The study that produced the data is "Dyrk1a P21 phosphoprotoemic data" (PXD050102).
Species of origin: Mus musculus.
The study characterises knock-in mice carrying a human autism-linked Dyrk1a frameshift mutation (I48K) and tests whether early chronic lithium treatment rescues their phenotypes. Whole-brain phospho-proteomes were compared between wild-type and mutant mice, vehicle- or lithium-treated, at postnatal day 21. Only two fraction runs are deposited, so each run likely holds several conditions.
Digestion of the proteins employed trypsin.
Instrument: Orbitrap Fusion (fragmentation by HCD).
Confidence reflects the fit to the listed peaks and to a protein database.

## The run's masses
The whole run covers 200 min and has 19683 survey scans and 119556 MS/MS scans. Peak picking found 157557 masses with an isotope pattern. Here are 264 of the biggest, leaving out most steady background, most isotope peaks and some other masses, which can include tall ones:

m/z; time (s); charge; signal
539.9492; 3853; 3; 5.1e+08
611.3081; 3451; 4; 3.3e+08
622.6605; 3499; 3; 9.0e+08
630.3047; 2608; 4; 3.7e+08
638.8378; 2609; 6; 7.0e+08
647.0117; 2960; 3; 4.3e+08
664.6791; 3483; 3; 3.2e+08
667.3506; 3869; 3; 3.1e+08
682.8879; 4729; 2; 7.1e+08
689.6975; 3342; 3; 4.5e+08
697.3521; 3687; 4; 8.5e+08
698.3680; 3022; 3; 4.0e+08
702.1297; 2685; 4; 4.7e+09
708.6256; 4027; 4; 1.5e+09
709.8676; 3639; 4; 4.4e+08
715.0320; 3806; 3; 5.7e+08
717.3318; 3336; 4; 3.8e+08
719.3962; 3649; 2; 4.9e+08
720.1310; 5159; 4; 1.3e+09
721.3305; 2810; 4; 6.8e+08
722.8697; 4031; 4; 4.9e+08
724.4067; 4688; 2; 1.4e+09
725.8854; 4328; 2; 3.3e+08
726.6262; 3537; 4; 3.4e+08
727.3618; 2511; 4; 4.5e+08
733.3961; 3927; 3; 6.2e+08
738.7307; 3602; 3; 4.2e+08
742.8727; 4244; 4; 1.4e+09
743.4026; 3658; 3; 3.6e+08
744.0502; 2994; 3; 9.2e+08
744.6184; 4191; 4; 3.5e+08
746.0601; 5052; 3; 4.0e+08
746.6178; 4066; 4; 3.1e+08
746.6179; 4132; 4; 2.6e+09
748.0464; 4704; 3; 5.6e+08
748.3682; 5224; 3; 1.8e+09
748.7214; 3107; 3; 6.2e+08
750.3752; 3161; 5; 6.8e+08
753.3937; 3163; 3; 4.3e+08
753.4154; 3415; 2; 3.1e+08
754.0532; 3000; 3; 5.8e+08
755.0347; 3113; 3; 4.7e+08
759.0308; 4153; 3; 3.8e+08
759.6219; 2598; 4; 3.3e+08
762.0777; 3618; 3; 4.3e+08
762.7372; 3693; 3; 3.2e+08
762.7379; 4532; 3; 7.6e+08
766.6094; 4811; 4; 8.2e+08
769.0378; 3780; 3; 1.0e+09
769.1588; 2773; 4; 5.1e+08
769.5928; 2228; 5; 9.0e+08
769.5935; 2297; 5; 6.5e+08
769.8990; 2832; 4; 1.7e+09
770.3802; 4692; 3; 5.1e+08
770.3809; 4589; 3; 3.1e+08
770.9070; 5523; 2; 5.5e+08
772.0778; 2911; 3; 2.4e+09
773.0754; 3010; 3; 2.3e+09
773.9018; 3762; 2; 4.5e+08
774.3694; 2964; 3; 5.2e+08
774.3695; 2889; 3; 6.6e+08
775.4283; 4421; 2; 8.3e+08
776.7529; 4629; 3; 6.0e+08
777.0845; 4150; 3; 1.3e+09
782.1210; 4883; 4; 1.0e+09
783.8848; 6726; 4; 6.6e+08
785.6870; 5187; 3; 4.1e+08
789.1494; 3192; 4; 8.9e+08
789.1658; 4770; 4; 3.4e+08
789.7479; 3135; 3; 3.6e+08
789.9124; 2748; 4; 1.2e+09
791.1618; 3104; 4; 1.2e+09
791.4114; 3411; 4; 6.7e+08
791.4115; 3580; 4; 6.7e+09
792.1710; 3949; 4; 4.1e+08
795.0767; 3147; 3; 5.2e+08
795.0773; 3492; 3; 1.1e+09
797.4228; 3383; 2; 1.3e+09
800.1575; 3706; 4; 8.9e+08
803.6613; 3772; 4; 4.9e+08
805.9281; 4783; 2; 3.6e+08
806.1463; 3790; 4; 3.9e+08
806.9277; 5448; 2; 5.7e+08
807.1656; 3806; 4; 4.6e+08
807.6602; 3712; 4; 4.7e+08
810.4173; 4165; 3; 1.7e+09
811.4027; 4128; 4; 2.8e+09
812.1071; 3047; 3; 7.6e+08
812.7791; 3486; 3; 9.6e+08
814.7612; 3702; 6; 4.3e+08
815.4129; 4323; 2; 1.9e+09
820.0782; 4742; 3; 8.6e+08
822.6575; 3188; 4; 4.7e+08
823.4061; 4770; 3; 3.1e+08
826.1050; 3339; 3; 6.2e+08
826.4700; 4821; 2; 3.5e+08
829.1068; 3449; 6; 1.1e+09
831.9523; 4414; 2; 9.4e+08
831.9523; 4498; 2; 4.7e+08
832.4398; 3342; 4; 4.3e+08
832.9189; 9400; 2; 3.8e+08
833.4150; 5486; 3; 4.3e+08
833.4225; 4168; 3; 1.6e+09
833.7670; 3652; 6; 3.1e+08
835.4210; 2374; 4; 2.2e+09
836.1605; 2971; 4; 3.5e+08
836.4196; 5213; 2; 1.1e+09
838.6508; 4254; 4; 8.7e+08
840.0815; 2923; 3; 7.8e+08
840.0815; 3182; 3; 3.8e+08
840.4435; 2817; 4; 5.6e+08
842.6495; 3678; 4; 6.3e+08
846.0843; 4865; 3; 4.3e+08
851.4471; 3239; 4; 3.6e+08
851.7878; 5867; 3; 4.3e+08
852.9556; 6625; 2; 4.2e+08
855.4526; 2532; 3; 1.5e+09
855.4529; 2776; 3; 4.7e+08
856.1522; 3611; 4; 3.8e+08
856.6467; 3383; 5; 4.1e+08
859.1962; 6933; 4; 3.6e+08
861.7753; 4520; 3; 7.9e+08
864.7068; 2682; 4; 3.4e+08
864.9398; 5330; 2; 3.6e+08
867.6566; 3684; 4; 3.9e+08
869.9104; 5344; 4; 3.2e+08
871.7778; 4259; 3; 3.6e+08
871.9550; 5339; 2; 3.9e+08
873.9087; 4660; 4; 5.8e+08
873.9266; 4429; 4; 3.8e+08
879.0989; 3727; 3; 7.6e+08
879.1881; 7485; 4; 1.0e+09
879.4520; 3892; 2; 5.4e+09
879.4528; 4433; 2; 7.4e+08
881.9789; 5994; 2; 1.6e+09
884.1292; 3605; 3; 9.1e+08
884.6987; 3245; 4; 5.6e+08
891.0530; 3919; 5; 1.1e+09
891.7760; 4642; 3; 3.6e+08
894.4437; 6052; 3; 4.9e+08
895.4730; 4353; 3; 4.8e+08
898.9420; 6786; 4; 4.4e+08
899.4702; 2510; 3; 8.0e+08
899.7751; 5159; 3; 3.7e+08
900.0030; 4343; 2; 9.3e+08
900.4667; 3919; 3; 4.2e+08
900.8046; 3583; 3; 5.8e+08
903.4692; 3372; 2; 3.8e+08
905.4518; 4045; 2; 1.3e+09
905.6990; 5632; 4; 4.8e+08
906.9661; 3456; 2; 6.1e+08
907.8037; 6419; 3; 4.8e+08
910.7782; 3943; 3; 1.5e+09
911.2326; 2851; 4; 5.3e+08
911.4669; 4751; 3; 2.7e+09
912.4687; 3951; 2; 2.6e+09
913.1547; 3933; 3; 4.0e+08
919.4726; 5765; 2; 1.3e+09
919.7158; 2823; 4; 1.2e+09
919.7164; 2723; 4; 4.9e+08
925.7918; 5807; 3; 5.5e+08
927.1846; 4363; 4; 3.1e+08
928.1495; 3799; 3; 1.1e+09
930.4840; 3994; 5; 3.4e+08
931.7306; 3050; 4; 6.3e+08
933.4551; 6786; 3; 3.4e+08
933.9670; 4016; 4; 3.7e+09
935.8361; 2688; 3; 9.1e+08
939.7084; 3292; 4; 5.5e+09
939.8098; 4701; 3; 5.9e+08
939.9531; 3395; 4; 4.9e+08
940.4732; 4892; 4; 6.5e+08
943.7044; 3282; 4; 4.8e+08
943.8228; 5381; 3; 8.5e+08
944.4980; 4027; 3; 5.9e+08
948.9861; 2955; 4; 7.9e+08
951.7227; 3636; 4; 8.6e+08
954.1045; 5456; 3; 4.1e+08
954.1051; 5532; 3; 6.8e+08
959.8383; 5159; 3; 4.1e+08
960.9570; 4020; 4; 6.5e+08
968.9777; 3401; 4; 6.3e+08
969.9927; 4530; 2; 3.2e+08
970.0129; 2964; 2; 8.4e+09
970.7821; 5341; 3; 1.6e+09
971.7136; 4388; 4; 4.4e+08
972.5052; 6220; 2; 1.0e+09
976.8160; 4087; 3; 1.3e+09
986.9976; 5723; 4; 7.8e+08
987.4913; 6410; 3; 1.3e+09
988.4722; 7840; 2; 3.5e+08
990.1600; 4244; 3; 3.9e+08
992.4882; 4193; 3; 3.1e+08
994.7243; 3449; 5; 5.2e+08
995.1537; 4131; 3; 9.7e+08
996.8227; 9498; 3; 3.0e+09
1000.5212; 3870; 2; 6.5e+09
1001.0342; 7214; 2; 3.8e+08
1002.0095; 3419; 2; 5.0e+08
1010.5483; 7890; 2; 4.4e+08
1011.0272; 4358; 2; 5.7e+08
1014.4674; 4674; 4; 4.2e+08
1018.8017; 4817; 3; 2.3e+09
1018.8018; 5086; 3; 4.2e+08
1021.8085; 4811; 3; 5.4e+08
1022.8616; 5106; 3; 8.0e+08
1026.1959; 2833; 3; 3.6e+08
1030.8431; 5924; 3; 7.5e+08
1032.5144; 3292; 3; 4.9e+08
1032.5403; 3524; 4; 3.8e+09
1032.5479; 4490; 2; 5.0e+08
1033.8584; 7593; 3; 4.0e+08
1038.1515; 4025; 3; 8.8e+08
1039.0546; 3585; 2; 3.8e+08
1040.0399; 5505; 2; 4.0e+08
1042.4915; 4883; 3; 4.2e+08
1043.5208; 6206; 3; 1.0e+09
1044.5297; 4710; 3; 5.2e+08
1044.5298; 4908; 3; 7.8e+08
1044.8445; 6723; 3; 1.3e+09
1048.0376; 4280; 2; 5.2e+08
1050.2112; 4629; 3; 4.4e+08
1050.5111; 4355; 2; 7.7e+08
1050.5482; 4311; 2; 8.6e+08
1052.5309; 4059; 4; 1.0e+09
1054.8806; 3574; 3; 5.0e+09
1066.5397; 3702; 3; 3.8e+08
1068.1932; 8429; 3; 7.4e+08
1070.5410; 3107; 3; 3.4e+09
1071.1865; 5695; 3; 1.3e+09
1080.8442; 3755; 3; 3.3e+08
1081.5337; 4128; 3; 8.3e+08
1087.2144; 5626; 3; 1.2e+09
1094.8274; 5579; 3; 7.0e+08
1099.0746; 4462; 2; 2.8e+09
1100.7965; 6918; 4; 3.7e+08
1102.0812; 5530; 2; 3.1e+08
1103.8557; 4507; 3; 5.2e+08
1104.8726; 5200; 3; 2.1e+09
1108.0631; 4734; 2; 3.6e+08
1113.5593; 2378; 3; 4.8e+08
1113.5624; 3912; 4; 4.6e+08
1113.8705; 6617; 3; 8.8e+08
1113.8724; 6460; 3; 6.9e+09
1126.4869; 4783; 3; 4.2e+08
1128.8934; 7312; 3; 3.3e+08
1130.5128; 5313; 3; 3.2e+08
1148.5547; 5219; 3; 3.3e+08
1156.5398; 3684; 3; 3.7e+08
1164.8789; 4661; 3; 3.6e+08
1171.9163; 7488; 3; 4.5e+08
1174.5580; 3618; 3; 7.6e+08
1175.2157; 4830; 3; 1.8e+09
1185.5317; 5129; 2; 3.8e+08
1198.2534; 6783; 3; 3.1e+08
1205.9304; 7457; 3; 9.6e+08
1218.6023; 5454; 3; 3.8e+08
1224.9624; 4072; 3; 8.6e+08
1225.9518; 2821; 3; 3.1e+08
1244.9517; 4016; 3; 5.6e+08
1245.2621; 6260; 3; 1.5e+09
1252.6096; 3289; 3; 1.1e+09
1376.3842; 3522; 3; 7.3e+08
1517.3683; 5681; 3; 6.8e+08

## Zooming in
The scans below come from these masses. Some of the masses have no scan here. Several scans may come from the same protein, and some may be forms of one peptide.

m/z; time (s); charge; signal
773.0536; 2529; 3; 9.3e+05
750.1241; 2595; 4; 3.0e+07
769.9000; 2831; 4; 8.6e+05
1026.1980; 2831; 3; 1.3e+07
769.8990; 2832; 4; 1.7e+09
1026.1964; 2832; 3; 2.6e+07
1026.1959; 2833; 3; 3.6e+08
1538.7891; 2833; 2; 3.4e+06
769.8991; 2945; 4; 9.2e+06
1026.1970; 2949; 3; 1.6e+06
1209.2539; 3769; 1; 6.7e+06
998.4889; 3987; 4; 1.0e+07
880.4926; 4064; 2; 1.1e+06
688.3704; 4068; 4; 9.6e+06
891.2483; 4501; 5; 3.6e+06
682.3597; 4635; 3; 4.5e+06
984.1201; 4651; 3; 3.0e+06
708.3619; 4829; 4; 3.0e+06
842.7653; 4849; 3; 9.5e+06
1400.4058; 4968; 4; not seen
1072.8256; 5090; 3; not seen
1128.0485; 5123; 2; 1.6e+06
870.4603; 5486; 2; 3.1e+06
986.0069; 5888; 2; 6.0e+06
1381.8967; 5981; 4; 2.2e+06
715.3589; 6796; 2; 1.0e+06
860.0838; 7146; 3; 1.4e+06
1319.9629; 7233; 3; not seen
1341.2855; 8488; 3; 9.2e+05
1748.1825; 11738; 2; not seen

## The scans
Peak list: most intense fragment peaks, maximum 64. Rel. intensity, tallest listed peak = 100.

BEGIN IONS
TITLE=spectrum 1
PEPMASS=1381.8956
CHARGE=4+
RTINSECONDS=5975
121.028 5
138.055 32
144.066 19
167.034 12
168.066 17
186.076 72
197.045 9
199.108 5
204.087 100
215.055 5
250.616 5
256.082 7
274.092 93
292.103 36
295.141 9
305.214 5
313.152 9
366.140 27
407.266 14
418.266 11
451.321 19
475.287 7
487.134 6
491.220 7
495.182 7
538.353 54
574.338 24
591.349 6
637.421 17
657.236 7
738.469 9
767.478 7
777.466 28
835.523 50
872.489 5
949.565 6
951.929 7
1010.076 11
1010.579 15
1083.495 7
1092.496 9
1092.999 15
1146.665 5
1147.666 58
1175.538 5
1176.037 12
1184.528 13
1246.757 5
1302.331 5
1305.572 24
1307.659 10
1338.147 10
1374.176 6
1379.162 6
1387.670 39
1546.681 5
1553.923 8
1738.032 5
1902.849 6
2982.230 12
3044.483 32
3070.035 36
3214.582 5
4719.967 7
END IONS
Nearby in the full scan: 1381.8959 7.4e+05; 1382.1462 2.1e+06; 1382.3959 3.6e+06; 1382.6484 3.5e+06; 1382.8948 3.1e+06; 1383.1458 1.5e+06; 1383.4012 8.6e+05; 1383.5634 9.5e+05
Candidate: [TMTpro]-EETHC[Carbamidomethyl]TQDGPSPTTGPPSPSPPLVPTNPTVSK[TMTpro] + O-linked sugar of composition HexNAc2Hex2NeuAc3 (+1603.551 Da) (site open) (90%)
Protein: Lysosome-associated membrane glycoprotein 1 (Lamp1, P11438)
Matched peaks: 204.09 (HexNAc); 274.09 (NeuAc-H2O); 186.08 (HexNAc-H2O); 1147.67 (y8); 538.35 (y2); 835.52 (y5); 1387.67 (b24++); 292.10 (NeuAc); 138.06 (HexNAc fragment); 777.47 (y12++); 366.14 (HexHexNAc); 1305.57 (b8); 574.34 (y8++); 144.07 (HexNAc fragment); 451.32 (y1); 168.07 (HexNAc-2H2O); 637.42 (y3); 1010.58 (y17++ M+1); 1093.00 (b18++ M+1); 407.27 (PPLV internal); 1176.04 (b20-NH3++); 418.27 (y5++); 1010.08 (y17++); 1338.15 (b23++); 1307.66 (Y0+++); 295.14 (PTN-H2O internal); 313.15 (PTN internal); 1092.50 (b18++); 738.47 (y4); 1553.92 (y12); 951.93 (b15++); 1083.50 (b18-H2O++); 657.24 (HexHexNAcNeuAc); 475.29 (y6++); 1379.16 (b24-NH3++); 949.57 (y6); 1902.85 (b15); 591.35 (PSPPLV internal); 1175.54 (b20-H2O++); 199.11 (PT internal); 305.21 (tag ion); 1546.68 (b11)

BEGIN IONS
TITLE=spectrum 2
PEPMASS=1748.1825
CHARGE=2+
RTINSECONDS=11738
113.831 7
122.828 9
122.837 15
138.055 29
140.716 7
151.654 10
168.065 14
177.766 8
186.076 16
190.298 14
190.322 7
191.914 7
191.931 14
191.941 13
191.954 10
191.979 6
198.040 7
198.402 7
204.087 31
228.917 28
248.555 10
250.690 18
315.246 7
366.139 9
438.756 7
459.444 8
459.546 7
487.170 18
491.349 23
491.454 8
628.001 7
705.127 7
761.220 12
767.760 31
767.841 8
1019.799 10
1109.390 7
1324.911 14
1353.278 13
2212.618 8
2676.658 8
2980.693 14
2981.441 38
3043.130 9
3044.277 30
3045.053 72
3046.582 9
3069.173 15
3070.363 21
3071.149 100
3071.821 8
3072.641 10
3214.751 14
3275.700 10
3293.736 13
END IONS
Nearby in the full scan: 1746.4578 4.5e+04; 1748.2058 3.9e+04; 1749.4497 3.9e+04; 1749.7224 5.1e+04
Candidate: not identified

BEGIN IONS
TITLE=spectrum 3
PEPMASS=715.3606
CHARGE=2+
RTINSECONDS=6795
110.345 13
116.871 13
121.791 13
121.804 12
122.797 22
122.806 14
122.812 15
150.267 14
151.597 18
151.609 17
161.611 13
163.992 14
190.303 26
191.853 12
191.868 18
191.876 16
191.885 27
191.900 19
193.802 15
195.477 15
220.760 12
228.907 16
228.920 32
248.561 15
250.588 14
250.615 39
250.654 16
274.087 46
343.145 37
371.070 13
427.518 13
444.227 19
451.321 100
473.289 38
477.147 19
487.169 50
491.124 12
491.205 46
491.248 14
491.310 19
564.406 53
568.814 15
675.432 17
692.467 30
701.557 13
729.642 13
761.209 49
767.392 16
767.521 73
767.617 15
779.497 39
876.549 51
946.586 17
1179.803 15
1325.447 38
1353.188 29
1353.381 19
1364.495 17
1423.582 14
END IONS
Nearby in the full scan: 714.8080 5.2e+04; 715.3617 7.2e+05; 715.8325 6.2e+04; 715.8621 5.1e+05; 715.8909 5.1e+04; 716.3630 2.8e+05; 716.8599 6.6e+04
Candidate: [Acetyl]-AC[Carbamidomethyl]LS[Phospho]PSQLK[TMTpro] (99%)
Protein: Phytanoyl-CoA dioxygenase domain-containing protein 1 (Phyhd1, Q9DB26)
Matched peaks: 451.32 (y1); 564.41 (y2); 876.55 (y5); 274.09 (b2); 779.50 (y4); 473.29 (y6-H3PO4++); 692.47 (y3); 675.43 (y3-NH3)

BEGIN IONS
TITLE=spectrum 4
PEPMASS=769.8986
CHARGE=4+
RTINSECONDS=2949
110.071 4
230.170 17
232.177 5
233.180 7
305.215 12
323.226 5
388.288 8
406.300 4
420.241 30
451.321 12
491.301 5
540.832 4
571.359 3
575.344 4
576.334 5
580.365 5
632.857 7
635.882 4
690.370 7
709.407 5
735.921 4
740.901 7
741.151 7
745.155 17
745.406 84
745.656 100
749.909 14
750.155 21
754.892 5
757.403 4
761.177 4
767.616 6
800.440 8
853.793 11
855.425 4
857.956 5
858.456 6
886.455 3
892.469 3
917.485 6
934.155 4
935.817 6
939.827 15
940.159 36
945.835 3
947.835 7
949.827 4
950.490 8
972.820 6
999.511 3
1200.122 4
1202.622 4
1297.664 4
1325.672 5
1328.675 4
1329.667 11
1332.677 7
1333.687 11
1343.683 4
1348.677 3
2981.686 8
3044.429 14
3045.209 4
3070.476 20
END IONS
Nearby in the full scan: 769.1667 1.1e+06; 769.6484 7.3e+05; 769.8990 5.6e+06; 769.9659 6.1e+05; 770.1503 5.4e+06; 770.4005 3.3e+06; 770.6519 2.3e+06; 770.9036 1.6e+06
Candidate: [TMTpro]-DK[TMTpro]EVS[Phospho]DDEAEEK[TMTpro]EEK[TMTpro] (99%)
Protein: Heat shock protein HSP 90-alpha (Hsp90aa1, P07901)
Matched peaks: 745.66 (parent-H3PO4++++ M+1); 745.41 (parent-H3PO4++++); 420.24 (b1); 305.22 (tag ion); 451.32 (y1); 800.44 (y8++); 690.37 (b7-H3PO4++); 632.86 (b6-H3PO4++); 858.46 (y9++ M+1); 580.37 (y2); 857.96 (y9++); 709.41 (y3); 491.30 (b3++); 754.89 (b8-H3PO4++); 635.88 (y5++); 540.83 (b4++); 1200.12 (b13-H3PO4++); 735.92 (y7++); 575.34 (b5-H3PO4++); 999.51 (y12-H3PO4++); 571.36 (y4++); 886.46 (y14+++)

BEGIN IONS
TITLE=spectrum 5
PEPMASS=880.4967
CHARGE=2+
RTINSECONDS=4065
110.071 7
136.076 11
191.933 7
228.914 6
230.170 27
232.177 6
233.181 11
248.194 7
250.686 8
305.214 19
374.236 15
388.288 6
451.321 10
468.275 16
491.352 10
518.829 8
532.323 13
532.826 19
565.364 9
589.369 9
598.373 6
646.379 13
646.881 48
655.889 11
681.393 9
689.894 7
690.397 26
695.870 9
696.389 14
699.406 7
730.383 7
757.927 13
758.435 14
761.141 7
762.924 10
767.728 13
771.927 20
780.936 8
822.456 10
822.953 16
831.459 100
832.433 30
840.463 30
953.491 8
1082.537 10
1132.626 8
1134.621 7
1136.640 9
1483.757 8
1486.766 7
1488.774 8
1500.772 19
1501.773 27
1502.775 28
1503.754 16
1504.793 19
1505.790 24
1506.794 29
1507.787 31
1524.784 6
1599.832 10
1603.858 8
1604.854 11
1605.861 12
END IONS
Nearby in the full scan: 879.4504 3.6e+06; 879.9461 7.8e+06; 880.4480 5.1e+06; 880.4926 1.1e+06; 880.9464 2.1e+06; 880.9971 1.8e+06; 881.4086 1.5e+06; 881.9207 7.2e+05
Candidate: [TMTpro]-YIDQEELNK[TMTpro] (90%)
Protein: Heat shock protein HSP 90-alpha (Hsp90aa1, P07901) (or a close relative)
Matched peaks: 305.21 (tag ion); 468.28 (b1); 696.39 (b3); 136.08 (Imm-Y); 451.32 (y1); 1082.54 (b6); 565.36 (y2); 953.49 (b5)

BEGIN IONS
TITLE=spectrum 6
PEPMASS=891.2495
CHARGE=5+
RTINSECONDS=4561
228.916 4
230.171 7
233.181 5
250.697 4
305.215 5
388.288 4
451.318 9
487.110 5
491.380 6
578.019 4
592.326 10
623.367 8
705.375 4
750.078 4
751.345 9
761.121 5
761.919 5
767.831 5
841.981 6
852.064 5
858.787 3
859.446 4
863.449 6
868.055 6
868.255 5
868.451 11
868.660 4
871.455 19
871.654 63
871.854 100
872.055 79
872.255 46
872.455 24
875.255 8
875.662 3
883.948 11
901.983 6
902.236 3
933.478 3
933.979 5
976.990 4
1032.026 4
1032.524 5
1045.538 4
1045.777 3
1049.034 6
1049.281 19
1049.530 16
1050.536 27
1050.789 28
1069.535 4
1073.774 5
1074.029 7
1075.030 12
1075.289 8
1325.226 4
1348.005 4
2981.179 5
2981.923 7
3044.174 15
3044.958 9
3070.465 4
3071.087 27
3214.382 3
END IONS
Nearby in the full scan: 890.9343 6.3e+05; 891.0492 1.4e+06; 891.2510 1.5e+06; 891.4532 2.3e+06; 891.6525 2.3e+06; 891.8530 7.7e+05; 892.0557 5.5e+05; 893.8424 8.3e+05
Candidate: [TMTpro]-ESDDK[TMTpro]PEIEDVGS[Phospho]DEEEEEK[TMTpro]K[TMTpro]DGDK[TMTpro] (90%)
Protein: Heat shock protein HSP 90-alpha (Hsp90aa1, P07901)
Matched peaks: 871.85 (parent-H3PO4^5 M+1); 872.06 (parent-H3PO4^5 M+2); 871.65 (parent-H3PO4^5); 872.26 (parent-H3PO4^5 M+3); 883.95 (b10++); 592.33 (b5++); 751.35 (b4); 451.32 (y1); 623.37 (y3); 933.98 (b11++ M+1); 305.22 (tag ion); 761.92 (b8++); 750.08 (y11+++); 578.02 (y7+++); 705.38 (b7++); 933.48 (b11++)

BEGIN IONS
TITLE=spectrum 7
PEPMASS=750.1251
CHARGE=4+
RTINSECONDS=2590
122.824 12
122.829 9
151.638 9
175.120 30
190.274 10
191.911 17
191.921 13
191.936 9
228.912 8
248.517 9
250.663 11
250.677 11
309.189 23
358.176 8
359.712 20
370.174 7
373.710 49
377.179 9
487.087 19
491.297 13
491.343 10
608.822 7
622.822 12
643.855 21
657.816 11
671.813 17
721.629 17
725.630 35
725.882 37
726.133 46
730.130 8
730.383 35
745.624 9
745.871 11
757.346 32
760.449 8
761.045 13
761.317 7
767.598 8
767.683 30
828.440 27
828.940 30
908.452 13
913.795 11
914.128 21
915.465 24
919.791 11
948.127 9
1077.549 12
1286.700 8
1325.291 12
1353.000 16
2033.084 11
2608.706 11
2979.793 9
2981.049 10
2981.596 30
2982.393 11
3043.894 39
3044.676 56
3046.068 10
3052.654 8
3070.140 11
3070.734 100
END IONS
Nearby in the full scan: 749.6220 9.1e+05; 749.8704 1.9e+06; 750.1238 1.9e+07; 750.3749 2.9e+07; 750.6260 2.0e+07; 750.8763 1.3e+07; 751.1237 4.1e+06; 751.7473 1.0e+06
Candidate: [TMTpro]-RSS[Phospho]EPQLC[Carbamidomethyl]PGNTPK[TMTpro]PPGESDR (65%); else [TMTpro]-RS[Phospho]SEPQLC[Carbamidomethyl]PGNTPK[TMTpro]PPGESDR (20%)
Protein: SH2 domain-containing protein 3C (Sh2d3c, Q9QZS8)
Matched peaks under the best match: 373.71 (b4-H3PO4++); 726.13 (parent-H3PO4++++ M+2); 725.88 (parent-H3PO4++++ M+1); 725.63 (parent-H3PO4++++); 757.35 (y7); 175.12 (y1); 828.94 (y13++ M+1); 828.44 (y13++); 309.19 (b3-H3PO4++); 643.86 (y9++); 671.81 (b8++); 908.45 (y14++); 622.82 (b8-H3PO4++); 1077.55 (y17++); 745.87 (parent-NH3++++); 745.62 (parent-H2O++++); 377.18 (y3); 358.18 (b3++); 1286.70 (y9); 370.17 (y7-H2O++)

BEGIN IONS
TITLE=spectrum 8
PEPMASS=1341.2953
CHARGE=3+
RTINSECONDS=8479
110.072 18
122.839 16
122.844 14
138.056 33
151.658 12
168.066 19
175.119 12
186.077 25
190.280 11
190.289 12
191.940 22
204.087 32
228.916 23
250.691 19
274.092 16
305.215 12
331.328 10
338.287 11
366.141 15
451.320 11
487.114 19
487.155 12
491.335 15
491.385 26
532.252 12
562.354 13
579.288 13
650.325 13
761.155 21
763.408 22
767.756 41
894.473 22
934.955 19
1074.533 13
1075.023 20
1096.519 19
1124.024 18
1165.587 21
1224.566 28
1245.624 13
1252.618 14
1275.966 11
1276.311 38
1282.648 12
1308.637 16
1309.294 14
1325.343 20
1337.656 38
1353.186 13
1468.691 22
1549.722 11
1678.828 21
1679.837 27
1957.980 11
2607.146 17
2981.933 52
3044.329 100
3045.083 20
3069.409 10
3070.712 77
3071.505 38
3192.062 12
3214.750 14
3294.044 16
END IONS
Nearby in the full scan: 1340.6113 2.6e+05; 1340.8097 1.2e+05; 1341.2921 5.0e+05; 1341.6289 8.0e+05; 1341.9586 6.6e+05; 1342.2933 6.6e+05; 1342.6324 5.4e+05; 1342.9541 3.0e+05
Candidate: [TMTpro]-NC[Carbamidomethyl]ALSMDQIPDLHS[Phospho]PLS[Phospho]PISESPSSPAYSTVTR (90%)
Protein: SH2 domain-containing protein 3C (Sh2d3c, Q9QZS8)
Matched peaks: 1337.66 (b9); 1224.57 (b8); 1679.84 (y16 M+1); 763.41 (b4); 894.47 (y8); 1468.69 (y14); 1165.59 (y11); 1678.83 (y16); 934.96 (b14-H3PO4++); 1096.52 (b7); 110.07 (Imm-H); 1252.62 (y12); 579.29 (b2); 650.33 (b3); 305.22 (tag ion); 175.12 (y1); 1549.72 (b11); 1957.98 (y19-H3PO4)

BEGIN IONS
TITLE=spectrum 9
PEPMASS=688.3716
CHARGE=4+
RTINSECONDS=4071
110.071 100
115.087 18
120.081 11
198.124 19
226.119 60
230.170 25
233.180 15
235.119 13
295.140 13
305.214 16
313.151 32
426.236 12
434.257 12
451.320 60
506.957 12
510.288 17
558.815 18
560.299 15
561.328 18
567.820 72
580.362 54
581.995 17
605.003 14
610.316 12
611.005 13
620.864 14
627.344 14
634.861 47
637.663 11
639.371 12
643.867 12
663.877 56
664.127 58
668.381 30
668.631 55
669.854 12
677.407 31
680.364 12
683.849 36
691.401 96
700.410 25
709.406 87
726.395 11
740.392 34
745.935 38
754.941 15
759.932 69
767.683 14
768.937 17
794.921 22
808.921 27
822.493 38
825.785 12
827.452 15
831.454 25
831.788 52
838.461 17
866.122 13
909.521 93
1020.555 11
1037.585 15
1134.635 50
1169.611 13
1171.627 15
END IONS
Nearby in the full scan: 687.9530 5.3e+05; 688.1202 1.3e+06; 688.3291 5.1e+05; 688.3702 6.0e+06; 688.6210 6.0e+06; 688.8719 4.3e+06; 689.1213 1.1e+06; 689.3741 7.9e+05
Candidate: [TMTpro]-EGS[Phospho]K[TMTpro]EFIHPQSIEEK[TMTpro] (99%)
Protein: Arginyl-tRNA--protein transferase 1 (Ate1, Q9Z2A5)
Matched peaks: 110.07 (Imm-H); 691.40 (y3-H2O); 909.52 (y5); 709.41 (y3); 567.82 (y7++); 759.93 (b8-H3PO4++); 226.12 (PQ internal); 451.32 (y1); 664.13 (parent-H3PO4++++ M+1); 663.88 (parent-H3PO4++++); 580.36 (y2); 1134.64 (y7); 634.86 (b6-H3PO4++); 822.49 (y4); 683.85 (b6++); 740.39 (b7++); 313.15 (PQS internal); 808.92 (b8++); 198.12 (PQ-CO internal); 561.33 (b5-H3PO4++); 558.82 (y7-H2O++); 510.29 (y6-H2O++); 305.21 (tag ion); 1037.59 (y6); 560.30 (b3-H3PO4); 627.34 (y8-H2O++); 235.12 (HP internal); 295.14 (PQS-H2O internal); 426.24 (PQSI internal); 610.32 (b5++); 434.26 (b1); 1020.56 (y6-NH3); 120.08 (Imm-F)

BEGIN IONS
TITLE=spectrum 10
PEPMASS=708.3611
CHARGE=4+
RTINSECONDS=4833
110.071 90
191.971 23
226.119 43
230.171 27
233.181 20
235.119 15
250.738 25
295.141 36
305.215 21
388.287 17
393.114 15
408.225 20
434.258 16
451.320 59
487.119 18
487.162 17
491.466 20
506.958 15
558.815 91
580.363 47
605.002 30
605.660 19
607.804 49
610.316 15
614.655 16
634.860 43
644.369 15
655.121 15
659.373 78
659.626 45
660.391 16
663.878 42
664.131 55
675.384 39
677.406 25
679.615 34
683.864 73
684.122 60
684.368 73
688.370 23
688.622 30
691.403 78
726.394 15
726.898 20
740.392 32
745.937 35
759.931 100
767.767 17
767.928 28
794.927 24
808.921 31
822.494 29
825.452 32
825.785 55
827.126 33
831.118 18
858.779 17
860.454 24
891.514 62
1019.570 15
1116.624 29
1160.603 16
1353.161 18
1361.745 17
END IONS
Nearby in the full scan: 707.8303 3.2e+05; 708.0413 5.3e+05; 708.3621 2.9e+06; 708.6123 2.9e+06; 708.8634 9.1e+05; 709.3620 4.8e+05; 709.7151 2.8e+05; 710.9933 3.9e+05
Relative to scan 9, this peptide measures about 79.96 Da heavier. Shared peaks include scan 9's b1, b5++, b7++, b8++, y1, y2 and y4. Moved by the same mass, divided by the ion's charge: scan 9's y7++ to 607.80.
Candidate: [TMTpro]-EGS[Phospho]K[TMTpro]EFIHPQS[Phospho]IEEK[TMTpro] (99%)
Protein: Arginyl-tRNA--protein transferase 1 (Ate1, Q9Z2A5)
Matched peaks: 759.93 (b8-H3PO4++); 558.82 (y7-H3PO4++); 110.07 (Imm-H); 691.40 (y3-H2O); 683.86 (parent-H3PO4++++); 891.51 (y5-H3PO4); 451.32 (y1); 607.80 (y7++); 580.36 (y2); 226.12 (PQ internal); 634.86 (b6-H3PO4++); 740.39 (b7++); 808.92 (b8++); 1116.62 (y7-H3PO4); 822.49 (y4); 305.22 (tag ion); 614.66 (b10+++); 434.26 (b1); 1019.57 (y6-H3PO4); 393.11 (PQS[Phospho] internal); 610.32 (b5++); 235.12 (HP internal)

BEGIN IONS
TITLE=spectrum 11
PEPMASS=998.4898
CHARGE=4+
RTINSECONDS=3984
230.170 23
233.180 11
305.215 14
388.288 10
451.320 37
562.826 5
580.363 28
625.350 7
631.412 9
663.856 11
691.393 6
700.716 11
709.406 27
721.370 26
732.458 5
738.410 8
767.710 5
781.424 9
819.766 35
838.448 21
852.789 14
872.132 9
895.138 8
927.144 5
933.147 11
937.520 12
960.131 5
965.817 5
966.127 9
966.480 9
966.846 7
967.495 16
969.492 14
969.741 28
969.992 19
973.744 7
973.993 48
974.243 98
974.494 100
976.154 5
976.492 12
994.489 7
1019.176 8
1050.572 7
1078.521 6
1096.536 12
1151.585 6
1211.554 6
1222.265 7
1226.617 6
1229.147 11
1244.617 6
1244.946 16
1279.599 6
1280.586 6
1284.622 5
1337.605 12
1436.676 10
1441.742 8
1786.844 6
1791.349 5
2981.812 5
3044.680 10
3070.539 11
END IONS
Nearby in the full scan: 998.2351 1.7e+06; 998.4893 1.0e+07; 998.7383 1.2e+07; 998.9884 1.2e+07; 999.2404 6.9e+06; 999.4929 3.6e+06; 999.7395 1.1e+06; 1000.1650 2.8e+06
Candidate: [TMTpro]-EEK[TMTpro]ESDDK[TMTpro]PEIEDVGS[Phospho]DEEEEEK[TMTpro] (99%)
Protein: Heat shock protein HSP 90-alpha (Hsp90aa1, P07901)
Matched peaks: 974.49 (parent-H3PO4++++ M+2); 974.24 (parent-H3PO4++++ M+1); 973.99 (parent-H3PO4++++); 451.32 (y1); 819.77 (b13+++); 580.36 (y2); 709.41 (y3); 721.37 (b7++); 838.45 (y4); 967.50 (y5); 852.79 (b14+++); 305.22 (tag ion); 937.52 (b8++); 1096.54 (y6); 1337.61 (y9-H3PO4); 1229.15 (b13++); 700.72 (b10+++); 663.86 (b6++); 1436.68 (y10-H3PO4); 781.42 (b12+++); 1441.74 (b7); 738.41 (b11+++); 625.35 (b8+++); 1050.57 (b10++); 1211.55 (y7); 1226.62 (y16-H3PO4++); 1280.59 (y8-H3PO4); 1078.52 (y6-H2O); 691.39 (y3-H2O); 562.83 (b4++)

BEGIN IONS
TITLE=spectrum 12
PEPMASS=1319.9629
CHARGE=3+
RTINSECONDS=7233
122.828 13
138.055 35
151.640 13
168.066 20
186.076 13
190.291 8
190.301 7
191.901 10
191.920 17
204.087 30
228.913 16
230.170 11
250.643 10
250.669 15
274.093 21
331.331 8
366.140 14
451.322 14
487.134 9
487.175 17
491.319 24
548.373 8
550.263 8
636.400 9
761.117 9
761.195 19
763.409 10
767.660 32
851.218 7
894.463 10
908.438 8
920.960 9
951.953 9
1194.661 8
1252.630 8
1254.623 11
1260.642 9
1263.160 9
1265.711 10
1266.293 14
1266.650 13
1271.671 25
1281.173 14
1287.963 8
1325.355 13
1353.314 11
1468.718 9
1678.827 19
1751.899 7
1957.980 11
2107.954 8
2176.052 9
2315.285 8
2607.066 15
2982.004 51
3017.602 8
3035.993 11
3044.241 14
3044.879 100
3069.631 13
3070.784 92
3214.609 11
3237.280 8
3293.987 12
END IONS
Against scan 8, the neutral mass is about 64.00 Da lighter. The peaks in common include scan 8's b4, y8, y12 and y14.
Candidate: [TMTpro]-NC[Carbamidomethyl]ALSM[Oxidation]DQIPDLHSPLS[Phospho]PISESPSSPAYSTVTR (55%)
Protein: SH2 domain-containing protein 3C (Sh2d3c, Q9QZS8), if the peptide is right
Matched peaks: 1678.83 (b12); 1957.98 (y19-H3PO4); 763.41 (b4); 894.46 (y8); 1468.72 (y14); 951.95 (b14++); 1252.63 (y12); 908.44 (b13++)

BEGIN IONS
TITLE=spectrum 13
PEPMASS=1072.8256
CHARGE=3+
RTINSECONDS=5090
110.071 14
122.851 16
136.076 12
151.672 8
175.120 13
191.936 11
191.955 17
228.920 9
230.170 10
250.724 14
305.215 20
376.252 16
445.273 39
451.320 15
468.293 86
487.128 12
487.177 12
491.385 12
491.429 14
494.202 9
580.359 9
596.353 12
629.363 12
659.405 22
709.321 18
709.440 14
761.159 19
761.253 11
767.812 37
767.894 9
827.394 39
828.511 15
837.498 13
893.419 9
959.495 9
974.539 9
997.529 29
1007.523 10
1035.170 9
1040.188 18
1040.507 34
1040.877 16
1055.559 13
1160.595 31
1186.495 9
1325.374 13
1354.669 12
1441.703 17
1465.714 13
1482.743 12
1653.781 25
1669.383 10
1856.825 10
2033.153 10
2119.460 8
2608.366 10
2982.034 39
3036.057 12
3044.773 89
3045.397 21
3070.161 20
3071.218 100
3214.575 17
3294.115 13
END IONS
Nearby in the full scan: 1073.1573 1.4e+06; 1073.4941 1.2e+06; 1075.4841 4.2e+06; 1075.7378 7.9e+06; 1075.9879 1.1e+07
Candidate: [TMTpro]-AS[Phospho]PSPSLSSYSDPDSGHYC[Carbamidomethyl]QLQPPVR (98%)
Protein: SH2 domain-containing protein 3C (Sh2d3c, Q9QZS8)
Matched peaks: 468.29 (y4); 445.27 (b2-H3PO4); 827.39 (y14++); 1160.60 (y9); 997.53 (y8); 1653.78 (y14); 305.22 (tag ion); 709.32 (b4-H2O); 1441.70 (y12); 376.25 (b1); 709.44 (y6); 110.07 (Imm-H); 1465.71 (b12-H3PO4); 837.50 (y7); 175.12 (y1); 596.35 (y5); 136.08 (Imm-Y); 1354.67 (y11); 629.36 (b4-H3PO4); 494.20 (PDSGH internal); 893.42 (b6-H2O)

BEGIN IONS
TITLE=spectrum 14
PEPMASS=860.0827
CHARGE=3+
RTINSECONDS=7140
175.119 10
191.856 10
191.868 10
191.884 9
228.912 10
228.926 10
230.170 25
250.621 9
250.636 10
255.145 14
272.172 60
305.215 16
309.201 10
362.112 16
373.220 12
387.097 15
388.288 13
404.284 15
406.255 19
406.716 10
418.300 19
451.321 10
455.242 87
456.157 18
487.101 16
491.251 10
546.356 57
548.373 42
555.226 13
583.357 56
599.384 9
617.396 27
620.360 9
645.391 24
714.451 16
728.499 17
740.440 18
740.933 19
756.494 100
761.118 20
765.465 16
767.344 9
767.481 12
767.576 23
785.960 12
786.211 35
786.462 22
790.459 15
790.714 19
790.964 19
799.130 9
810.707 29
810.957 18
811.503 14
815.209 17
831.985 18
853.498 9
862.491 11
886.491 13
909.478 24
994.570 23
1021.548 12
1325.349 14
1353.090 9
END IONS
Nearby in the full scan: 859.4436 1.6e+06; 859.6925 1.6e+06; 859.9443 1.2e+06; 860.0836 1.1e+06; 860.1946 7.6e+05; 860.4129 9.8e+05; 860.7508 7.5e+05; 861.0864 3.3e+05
Candidate: [TMTpro]-LQPLPSC[Carbamidomethyl]EVC[Carbamidomethyl]T[Phospho]PPS[Phospho]PK[TMTpro] (65%); else [TMTpro]-LQPLPS[Phospho]C[Carbamidomethyl]EVC[Carbamidomethyl]TPPS[Phospho]PK[TMTpro] (35%)
Protein: Regulator of G-protein signaling 19 (Rgs19, Q9CX84)
Matched peaks under the best match: 756.49 (b4); 455.24 (y5++); 546.36 (b2); 548.37 (y2); 617.40 (y3-H3PO4); 909.48 (y5); 406.26 (y5-H3PO4++); 418.30 (b1); 728.50 (a4); 714.45 (y4-H3PO4); 362.11 (PPS[Phospho] internal); 305.22 (tag ion); 811.50 (y5-H3PO4); 309.20 (y3-H3PO4++); 406.72 (y4++); 451.32 (y1)

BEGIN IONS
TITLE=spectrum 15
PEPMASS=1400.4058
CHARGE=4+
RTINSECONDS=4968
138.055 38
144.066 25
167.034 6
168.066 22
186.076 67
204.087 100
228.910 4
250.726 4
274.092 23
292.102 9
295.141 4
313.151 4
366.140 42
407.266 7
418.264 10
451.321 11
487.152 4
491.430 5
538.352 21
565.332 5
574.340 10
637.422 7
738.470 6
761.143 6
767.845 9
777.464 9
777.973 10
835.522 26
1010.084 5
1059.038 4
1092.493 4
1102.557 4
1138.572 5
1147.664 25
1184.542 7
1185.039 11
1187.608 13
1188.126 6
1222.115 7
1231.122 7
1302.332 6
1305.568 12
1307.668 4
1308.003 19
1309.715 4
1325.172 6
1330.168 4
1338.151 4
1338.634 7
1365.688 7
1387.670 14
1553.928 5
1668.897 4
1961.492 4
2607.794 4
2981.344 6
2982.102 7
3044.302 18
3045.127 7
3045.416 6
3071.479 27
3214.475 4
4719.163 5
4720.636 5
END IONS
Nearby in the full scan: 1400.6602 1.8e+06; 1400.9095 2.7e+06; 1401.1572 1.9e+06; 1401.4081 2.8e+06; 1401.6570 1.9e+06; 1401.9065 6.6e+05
Candidate: none found

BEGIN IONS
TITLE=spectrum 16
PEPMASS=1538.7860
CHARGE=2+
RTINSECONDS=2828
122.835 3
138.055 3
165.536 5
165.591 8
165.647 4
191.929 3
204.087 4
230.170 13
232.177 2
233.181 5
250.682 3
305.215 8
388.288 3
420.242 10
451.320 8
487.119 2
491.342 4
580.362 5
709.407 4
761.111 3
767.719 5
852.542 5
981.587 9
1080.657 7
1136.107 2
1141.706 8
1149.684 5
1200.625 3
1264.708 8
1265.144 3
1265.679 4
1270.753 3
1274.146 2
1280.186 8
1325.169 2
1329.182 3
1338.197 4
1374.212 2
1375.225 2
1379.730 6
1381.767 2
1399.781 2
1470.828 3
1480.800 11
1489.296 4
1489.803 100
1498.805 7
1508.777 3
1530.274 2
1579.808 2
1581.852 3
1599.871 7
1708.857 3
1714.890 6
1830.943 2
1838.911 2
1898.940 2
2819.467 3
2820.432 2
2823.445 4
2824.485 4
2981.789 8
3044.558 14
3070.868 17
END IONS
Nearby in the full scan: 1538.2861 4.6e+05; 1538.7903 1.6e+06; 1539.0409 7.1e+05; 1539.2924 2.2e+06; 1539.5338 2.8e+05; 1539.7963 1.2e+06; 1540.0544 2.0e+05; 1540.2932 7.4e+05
Same neutral mass as scan 4, at another charge, but 2 min earlier. Shared peaks include scan 4's b1, y1, y2 and y3.
Candidate: [TMTpro]-DK[TMTpro]EVS[Phospho]DDEAEEK[TMTpro]EEK[TMTpro] (99%)
Protein: Heat shock protein HSP 90-alpha (Hsp90aa1, P07901)
Matched peaks: 1489.80 (parent-H3PO4++); 420.24 (b1); 981.59 (b3); 305.22 (tag ion); 1141.71 (y4); 1264.71 (b6-H3PO4); 451.32 (y1); 1280.19 (y14-H3PO4++); 1599.87 (y8); 1080.66 (b4); 1379.73 (b7-H3PO4); 1714.89 (y9); 852.54 (b2); 580.36 (y2); 1149.68 (b5-H3PO4); 709.41 (y3); 1470.83 (y7); 1270.75 (y5); 1708.86 (b10-H3PO4); 1329.18 (y14++); 1581.85 (y8-H2O); 1508.78 (b8-H3PO4); 1898.94 (y11-H3PO4); 1399.78 (y6); 1381.77 (y6-H2O); 1530.27 (parent-NH3++); 1579.81 (b9-H3PO4)

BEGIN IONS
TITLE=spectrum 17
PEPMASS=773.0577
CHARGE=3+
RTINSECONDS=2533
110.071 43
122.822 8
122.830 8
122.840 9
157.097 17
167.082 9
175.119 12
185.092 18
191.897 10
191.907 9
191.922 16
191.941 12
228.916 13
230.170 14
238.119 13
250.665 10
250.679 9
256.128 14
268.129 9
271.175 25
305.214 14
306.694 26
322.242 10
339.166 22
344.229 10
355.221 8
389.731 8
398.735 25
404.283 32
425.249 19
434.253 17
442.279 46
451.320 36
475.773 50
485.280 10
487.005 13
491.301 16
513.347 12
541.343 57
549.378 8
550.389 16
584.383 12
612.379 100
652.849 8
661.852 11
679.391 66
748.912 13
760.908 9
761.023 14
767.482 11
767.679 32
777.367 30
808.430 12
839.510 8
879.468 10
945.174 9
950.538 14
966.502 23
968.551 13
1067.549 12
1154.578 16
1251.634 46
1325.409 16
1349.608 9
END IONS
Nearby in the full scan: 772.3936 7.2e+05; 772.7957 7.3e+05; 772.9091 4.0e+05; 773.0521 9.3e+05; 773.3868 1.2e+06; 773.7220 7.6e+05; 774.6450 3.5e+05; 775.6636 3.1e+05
Candidate: [TMTpro]-VHAPSATPSTSAQ[Deamidated]PAS[Phospho]PVAR (90%)
Protein: SH2 domain-containing protein 3C (Sh2d3c, Q9QZS8)
Matched peaks: 612.38 (b3); 679.39 (y7-H3PO4); 541.34 (b2); 475.77 (b7-H2O++); 442.28 (y4); 1251.63 (y13-H3PO4); 110.07 (Imm-H); 404.28 (b1); 777.37 (y7); 306.69 (b3++); 398.74 (b5++); 271.18 (b2++); 966.50 (y10-H3PO4); 425.25 (y4-NH3); 185.09 (PS internal); 157.10 (PS-CO internal); 434.25 (b6++); 1154.58 (y12-H3PO4); 256.13 (APS internal); 305.21 (tag ion); 950.54 (b7-H2O); 968.55 (b7); 238.12 (APS-H2O internal); 584.38 (a3); 808.43 (y8-H3PO4); 513.35 (a2); 1067.55 (y11-H3PO4); 175.12 (y1); 661.85 (b11-H2O++); 879.47 (y9-H3PO4); 167.08 (PS-H2O internal); 1349.61 (y13); 389.73 (b5-H2O++); 355.22 (b4++)

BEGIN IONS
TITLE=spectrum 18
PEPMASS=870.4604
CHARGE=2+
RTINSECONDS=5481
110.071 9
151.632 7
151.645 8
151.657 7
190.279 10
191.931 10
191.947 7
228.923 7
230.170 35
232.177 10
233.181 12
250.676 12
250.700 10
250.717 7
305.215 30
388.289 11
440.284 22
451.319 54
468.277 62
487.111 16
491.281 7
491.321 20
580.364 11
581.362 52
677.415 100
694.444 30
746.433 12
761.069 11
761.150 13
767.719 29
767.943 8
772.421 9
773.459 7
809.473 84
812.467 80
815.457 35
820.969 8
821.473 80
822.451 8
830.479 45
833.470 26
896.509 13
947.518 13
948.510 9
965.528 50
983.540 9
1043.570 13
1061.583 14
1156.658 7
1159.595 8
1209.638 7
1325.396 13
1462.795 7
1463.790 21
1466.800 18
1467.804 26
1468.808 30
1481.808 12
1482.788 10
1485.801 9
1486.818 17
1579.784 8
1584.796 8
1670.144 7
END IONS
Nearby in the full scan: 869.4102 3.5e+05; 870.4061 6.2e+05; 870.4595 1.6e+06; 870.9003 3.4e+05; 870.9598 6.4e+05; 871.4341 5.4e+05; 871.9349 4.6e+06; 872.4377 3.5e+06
Candidate: [TMTpro]-YILDSS[Phospho]PEK[TMTpro] (99%)
Protein: SH2 domain-containing protein 3C (Sh2d3c, Q9QZS8)
Matched peaks: 677.42 (y3); 809.47 (b4); 821.47 (parent-H3PO4++); 468.28 (b1); 451.32 (y1); 581.36 (b2); 965.53 (b6-H3PO4); 305.22 (tag ion); 694.44 (b3); 833.47 (y5-H3PO4); 440.28 (a1); 1061.58 (y7-H3PO4); 896.51 (b5); 746.43 (y4-H3PO4); 580.36 (y2)

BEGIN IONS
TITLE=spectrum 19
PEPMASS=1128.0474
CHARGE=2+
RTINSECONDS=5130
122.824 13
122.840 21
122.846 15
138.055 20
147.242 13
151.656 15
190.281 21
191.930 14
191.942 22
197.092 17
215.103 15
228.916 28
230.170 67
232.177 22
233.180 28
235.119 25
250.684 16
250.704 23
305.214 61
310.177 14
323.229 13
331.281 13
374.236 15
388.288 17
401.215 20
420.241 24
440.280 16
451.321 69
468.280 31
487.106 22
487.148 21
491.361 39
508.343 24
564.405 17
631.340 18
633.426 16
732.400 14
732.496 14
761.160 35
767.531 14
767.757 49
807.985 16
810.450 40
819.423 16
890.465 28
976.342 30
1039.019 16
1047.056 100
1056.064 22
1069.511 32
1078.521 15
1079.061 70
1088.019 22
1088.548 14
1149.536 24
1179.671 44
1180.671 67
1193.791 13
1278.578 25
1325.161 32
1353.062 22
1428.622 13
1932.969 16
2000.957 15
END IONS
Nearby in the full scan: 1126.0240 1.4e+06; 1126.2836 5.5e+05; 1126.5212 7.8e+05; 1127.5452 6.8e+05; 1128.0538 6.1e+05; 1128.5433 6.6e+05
Candidate: [TMTpro]-YYTSASGDEM[Oxidation]VS[Phospho]LK[TMTpro] (99%)
Protein: Heat shock protein HSP 90-alpha (Hsp90aa1, P07901)
Matched peaks: 1079.06 (parent-H3PO4++); 451.32 (y1); 305.21 (tag ion); 468.28 (b1); 890.47 (b5); 1278.58 (b9); 1149.54 (b8); 631.34 (b2); 564.41 (y2); 633.43 (y3-H3PO4); 440.28 (a1); 819.42 (b4); 732.50 (y4-H3PO4); 1088.55 (y6-H2O); 732.40 (b3)

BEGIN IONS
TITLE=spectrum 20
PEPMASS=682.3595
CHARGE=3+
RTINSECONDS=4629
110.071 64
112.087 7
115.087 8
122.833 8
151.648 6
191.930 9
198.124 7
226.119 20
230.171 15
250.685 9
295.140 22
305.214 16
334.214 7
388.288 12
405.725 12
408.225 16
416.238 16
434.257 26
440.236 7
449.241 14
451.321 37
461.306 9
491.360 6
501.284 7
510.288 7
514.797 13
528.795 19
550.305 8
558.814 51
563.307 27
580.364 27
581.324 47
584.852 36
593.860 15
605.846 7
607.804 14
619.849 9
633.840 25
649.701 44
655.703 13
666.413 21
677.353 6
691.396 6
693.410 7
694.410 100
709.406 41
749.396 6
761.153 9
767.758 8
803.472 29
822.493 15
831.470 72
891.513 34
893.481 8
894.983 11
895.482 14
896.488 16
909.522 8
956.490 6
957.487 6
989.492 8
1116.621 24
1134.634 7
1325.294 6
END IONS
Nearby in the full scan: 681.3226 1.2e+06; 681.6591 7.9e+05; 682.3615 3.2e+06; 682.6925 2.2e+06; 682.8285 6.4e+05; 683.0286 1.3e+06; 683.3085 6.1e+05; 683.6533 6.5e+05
Relative to scan 9, the neutral mass is about 705.40 Da lighter. The peaks in common include scan 9's b1, y1, y2, y3 and y4.
Candidate: [TMTpro]-EFIHPQS[Phospho]IEEK[TMTpro] (99%)
Protein: Arginyl-tRNA--protein transferase 1 (Ate1, Q9Z2A5)
Matched peaks: 694.41 (b3); 831.47 (b4); 110.07 (Imm-H); 558.81 (y7-H3PO4++); 581.32 (b2); 649.70 (parent-H3PO4+++); 709.41 (y3); 451.32 (y1); 891.51 (y5-H3PO4); 803.47 (a4); 580.36 (y2); 434.26 (b1); 1116.62 (y7-H3PO4); 666.41 (a3); 226.12 (PQ internal); 528.80 (b6++); 305.21 (tag ion); 416.24 (b4++); 822.49 (y4); 607.80 (y7++); 619.85 (b8-H3PO4++); 989.49 (y5); 198.12 (PQ-CO internal); 510.29 (y6-H3PO4++); 691.40 (y3-H2O)

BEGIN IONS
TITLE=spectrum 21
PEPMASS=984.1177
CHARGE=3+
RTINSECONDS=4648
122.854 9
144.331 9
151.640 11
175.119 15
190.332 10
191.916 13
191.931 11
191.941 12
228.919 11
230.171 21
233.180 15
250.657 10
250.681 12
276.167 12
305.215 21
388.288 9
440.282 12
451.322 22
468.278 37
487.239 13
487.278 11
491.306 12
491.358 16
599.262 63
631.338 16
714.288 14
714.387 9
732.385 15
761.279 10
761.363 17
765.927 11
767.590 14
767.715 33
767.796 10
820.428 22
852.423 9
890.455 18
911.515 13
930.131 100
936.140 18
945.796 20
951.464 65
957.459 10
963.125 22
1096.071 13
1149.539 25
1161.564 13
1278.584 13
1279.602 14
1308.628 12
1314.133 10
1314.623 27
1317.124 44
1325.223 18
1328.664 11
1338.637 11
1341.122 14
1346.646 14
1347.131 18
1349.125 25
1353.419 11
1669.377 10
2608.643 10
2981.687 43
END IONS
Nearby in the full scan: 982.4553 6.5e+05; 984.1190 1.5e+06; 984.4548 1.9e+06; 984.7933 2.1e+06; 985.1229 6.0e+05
Relative to scan 19, this peptide measures about 695.25 Da heavier. Shared peaks include that scan's b1, b2, b3, b5, b8 and b9.
Candidate: [TMTpro]-YYTSASGDEM[Oxidation]VS[Phospho]LK[TMTpro]DYC[Carbamidomethyl]TR (99%)
Protein: Heat shock protein HSP 90-alpha (Hsp90aa1, P07901)
Matched peaks: 951.46 (parent-H3PO4+++); 599.26 (y4); 468.28 (b1); 1149.54 (b8); 305.22 (tag ion); 890.46 (b5); 631.34 (b2); 732.39 (b3); 175.12 (y1); 714.29 (y5); 1278.58 (b9); 440.28 (a1); 276.17 (y2); 852.42 (y11-H3PO4++); 714.39 (b3-H2O)

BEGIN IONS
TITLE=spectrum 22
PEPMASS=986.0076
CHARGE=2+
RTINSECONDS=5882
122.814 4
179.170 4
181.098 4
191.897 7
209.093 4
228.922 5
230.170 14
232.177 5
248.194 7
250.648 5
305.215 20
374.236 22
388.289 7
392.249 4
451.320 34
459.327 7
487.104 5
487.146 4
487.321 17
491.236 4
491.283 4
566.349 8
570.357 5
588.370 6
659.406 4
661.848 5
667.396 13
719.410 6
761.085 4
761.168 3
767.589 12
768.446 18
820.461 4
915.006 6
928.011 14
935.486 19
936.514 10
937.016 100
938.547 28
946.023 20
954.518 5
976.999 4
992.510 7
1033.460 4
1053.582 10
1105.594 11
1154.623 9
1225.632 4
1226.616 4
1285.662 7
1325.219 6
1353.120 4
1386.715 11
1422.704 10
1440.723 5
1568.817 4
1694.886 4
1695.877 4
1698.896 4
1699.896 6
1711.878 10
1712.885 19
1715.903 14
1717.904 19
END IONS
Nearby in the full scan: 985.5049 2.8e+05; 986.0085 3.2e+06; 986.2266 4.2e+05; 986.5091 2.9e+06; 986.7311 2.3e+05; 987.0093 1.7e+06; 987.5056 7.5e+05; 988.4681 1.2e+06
Candidate: [TMTpro]-S[Phospho]ITMTDGLTTDK[TMTpro] (95%)
Protein: SH2 domain-containing protein 3C (Sh2d3c, Q9QZS8)
Matched peaks: 937.02 (parent-H3PO4++); 451.32 (y1); 938.55 (y6); 305.22 (tag ion); 935.49 (b6-H3PO4); 768.45 (y4); 487.32 (b2-H3PO4); 667.40 (y3); 1386.72 (y10); 1105.59 (b8-H3PO4); 1422.70 (b11-H3PO4); 1053.58 (y7); 1154.62 (y8); 566.35 (y2); 1285.66 (y9); 992.51 (b7-H3PO4); 719.41 (b4-H3PO4); 588.37 (b3-H3PO4); 1033.46 (b6); 977.00 (parent-H2O++); 820.46 (b5-H3PO4)

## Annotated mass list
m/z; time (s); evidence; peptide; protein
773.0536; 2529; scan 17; [TMTpro]-VHAPSATPSTSAQ[Deamidated]PAS[Phospho]PVAR; Sh2d3c
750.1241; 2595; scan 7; [TMTpro]-RSS[Phospho]EPQLC[Carbamidomethyl]PGNTPK[TMTpro]PPGESDR (site uncertain); Sh2d3c
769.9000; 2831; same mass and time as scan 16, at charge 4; [TMTpro]-DK[TMTpro]EVS[Phospho]DDEAEEK[TMTpro]EEK[TMTpro]; Hsp90aa1
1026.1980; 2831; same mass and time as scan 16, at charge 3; [TMTpro]-DK[TMTpro]EVS[Phospho]DDEAEEK[TMTpro]EEK[TMTpro]; Hsp90aa1
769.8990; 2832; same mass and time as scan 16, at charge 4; [TMTpro]-DK[TMTpro]EVS[Phospho]DDEAEEK[TMTpro]EEK[TMTpro]; Hsp90aa1
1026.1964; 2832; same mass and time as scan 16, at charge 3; [TMTpro]-DK[TMTpro]EVS[Phospho]DDEAEEK[TMTpro]EEK[TMTpro]; Hsp90aa1
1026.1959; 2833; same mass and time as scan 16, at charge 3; [TMTpro]-DK[TMTpro]EVS[Phospho]DDEAEEK[TMTpro]EEK[TMTpro]; Hsp90aa1
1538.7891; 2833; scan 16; [TMTpro]-DK[TMTpro]EVS[Phospho]DDEAEEK[TMTpro]EEK[TMTpro]; Hsp90aa1
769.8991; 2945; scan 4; [TMTpro]-DK[TMTpro]EVS[Phospho]DDEAEEK[TMTpro]EEK[TMTpro]; Hsp90aa1
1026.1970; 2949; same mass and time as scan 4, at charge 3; [TMTpro]-DK[TMTpro]EVS[Phospho]DDEAEEK[TMTpro]EEK[TMTpro]; Hsp90aa1
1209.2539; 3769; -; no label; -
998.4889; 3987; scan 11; [TMTpro]-EEK[TMTpro]ESDDK[TMTpro]PEIEDVGS[Phospho]DEEEEEK[TMTpro]; Hsp90aa1
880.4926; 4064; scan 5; [TMTpro]-YIDQEELNK[TMTpro]; Hsp90aa1 (or a close relative)
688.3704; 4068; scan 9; [TMTpro]-EGS[Phospho]K[TMTpro]EFIHPQSIEEK[TMTpro]; Ate1
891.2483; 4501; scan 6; [TMTpro]-ESDDK[TMTpro]PEIEDVGS[Phospho]DEEEEEK[TMTpro]K[TMTpro]DGDK[TMTpro]; Hsp90aa1
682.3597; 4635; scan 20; [TMTpro]-EFIHPQS[Phospho]IEEK[TMTpro]; Ate1
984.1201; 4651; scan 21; [TMTpro]-YYTSASGDEM[Oxidation]VS[Phospho]LK[TMTpro]DYC[Carbamidomethyl]TR; Hsp90aa1
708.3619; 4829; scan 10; [TMTpro]-EGS[Phospho]K[TMTpro]EFIHPQS[Phospho]IEEK[TMTpro]; Ate1
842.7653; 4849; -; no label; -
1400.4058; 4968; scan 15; no label; -
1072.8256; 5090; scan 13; [TMTpro]-AS[Phospho]PSPSLSSYSDPDSGHYC[Carbamidomethyl]QLQPPVR; Sh2d3c
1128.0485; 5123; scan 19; [TMTpro]-YYTSASGDEM[Oxidation]VS[Phospho]LK[TMTpro]; Hsp90aa1
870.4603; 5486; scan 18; [TMTpro]-YILDSS[Phospho]PEK[TMTpro]; Sh2d3c
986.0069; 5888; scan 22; [TMTpro]-S[Phospho]ITMTDGLTTDK[TMTpro]; Sh2d3c
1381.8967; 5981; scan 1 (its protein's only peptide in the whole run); [TMTpro]-EETHC[Carbamidomethyl]TQDGPSPTTGPPSPSPPLVPTNPTVSK[TMTpro] and O-linked sugar of composition HexNAc2Hex2NeuAc3 (+1603.551 Da), position not fixed by the fragments; Lamp1 (rests on one peptide)
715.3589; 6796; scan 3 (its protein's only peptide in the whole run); [Acetyl]-AC[Carbamidomethyl]LS[Phospho]PSQLK[TMTpro]; Phyhd1 (rests on one peptide)
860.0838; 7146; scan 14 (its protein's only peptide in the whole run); [TMTpro]-LQPLPSC[Carbamidomethyl]EVC[Carbamidomethyl]T[Phospho]PPS[Phospho]PK[TMTpro] (site uncertain); Rgs19 (rests on one peptide)
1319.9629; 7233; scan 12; [TMTpro]-NC[Carbamidomethyl]ALSM[Oxidation]DQIPDLHSPLS[Phospho]PISESPSSPAYSTVTR (uncertain); Sh2d3c, if the peptide is right
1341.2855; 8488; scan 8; [TMTpro]-NC[Carbamidomethyl]ALSMDQIPDLHS[Phospho]PLS[Phospho]PISESPSSPAYSTVTR; Sh2d3c
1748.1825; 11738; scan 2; no label; -

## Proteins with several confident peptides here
- Scans 4, 5, 6, 11, 16, 19 and 21: 6 peptides of Heat shock protein HSP 90-alpha (Hsp90aa1, P07901). These scans cover residues 227-241, 248-275, 285-293 and 466-484 of its 733 residues. 1 of the peptides could also come from a close relative.
- Scans 7, 8, 13, 17, 18 and 22: 6 peptides of SH2 domain-containing protein 3C (Sh2d3c, Q9QZS8). These scans cover residues 186-194, 354-365, 387-460 and 473-498 of its 854 residues. Scan 12 may belong here too.
- Scans 9, 10 and 20: 2 peptides of Arginyl-tRNA--protein transferase 1 (Ate1, Q9Z2A5). These scans cover residues 164-178 of its 516 residues.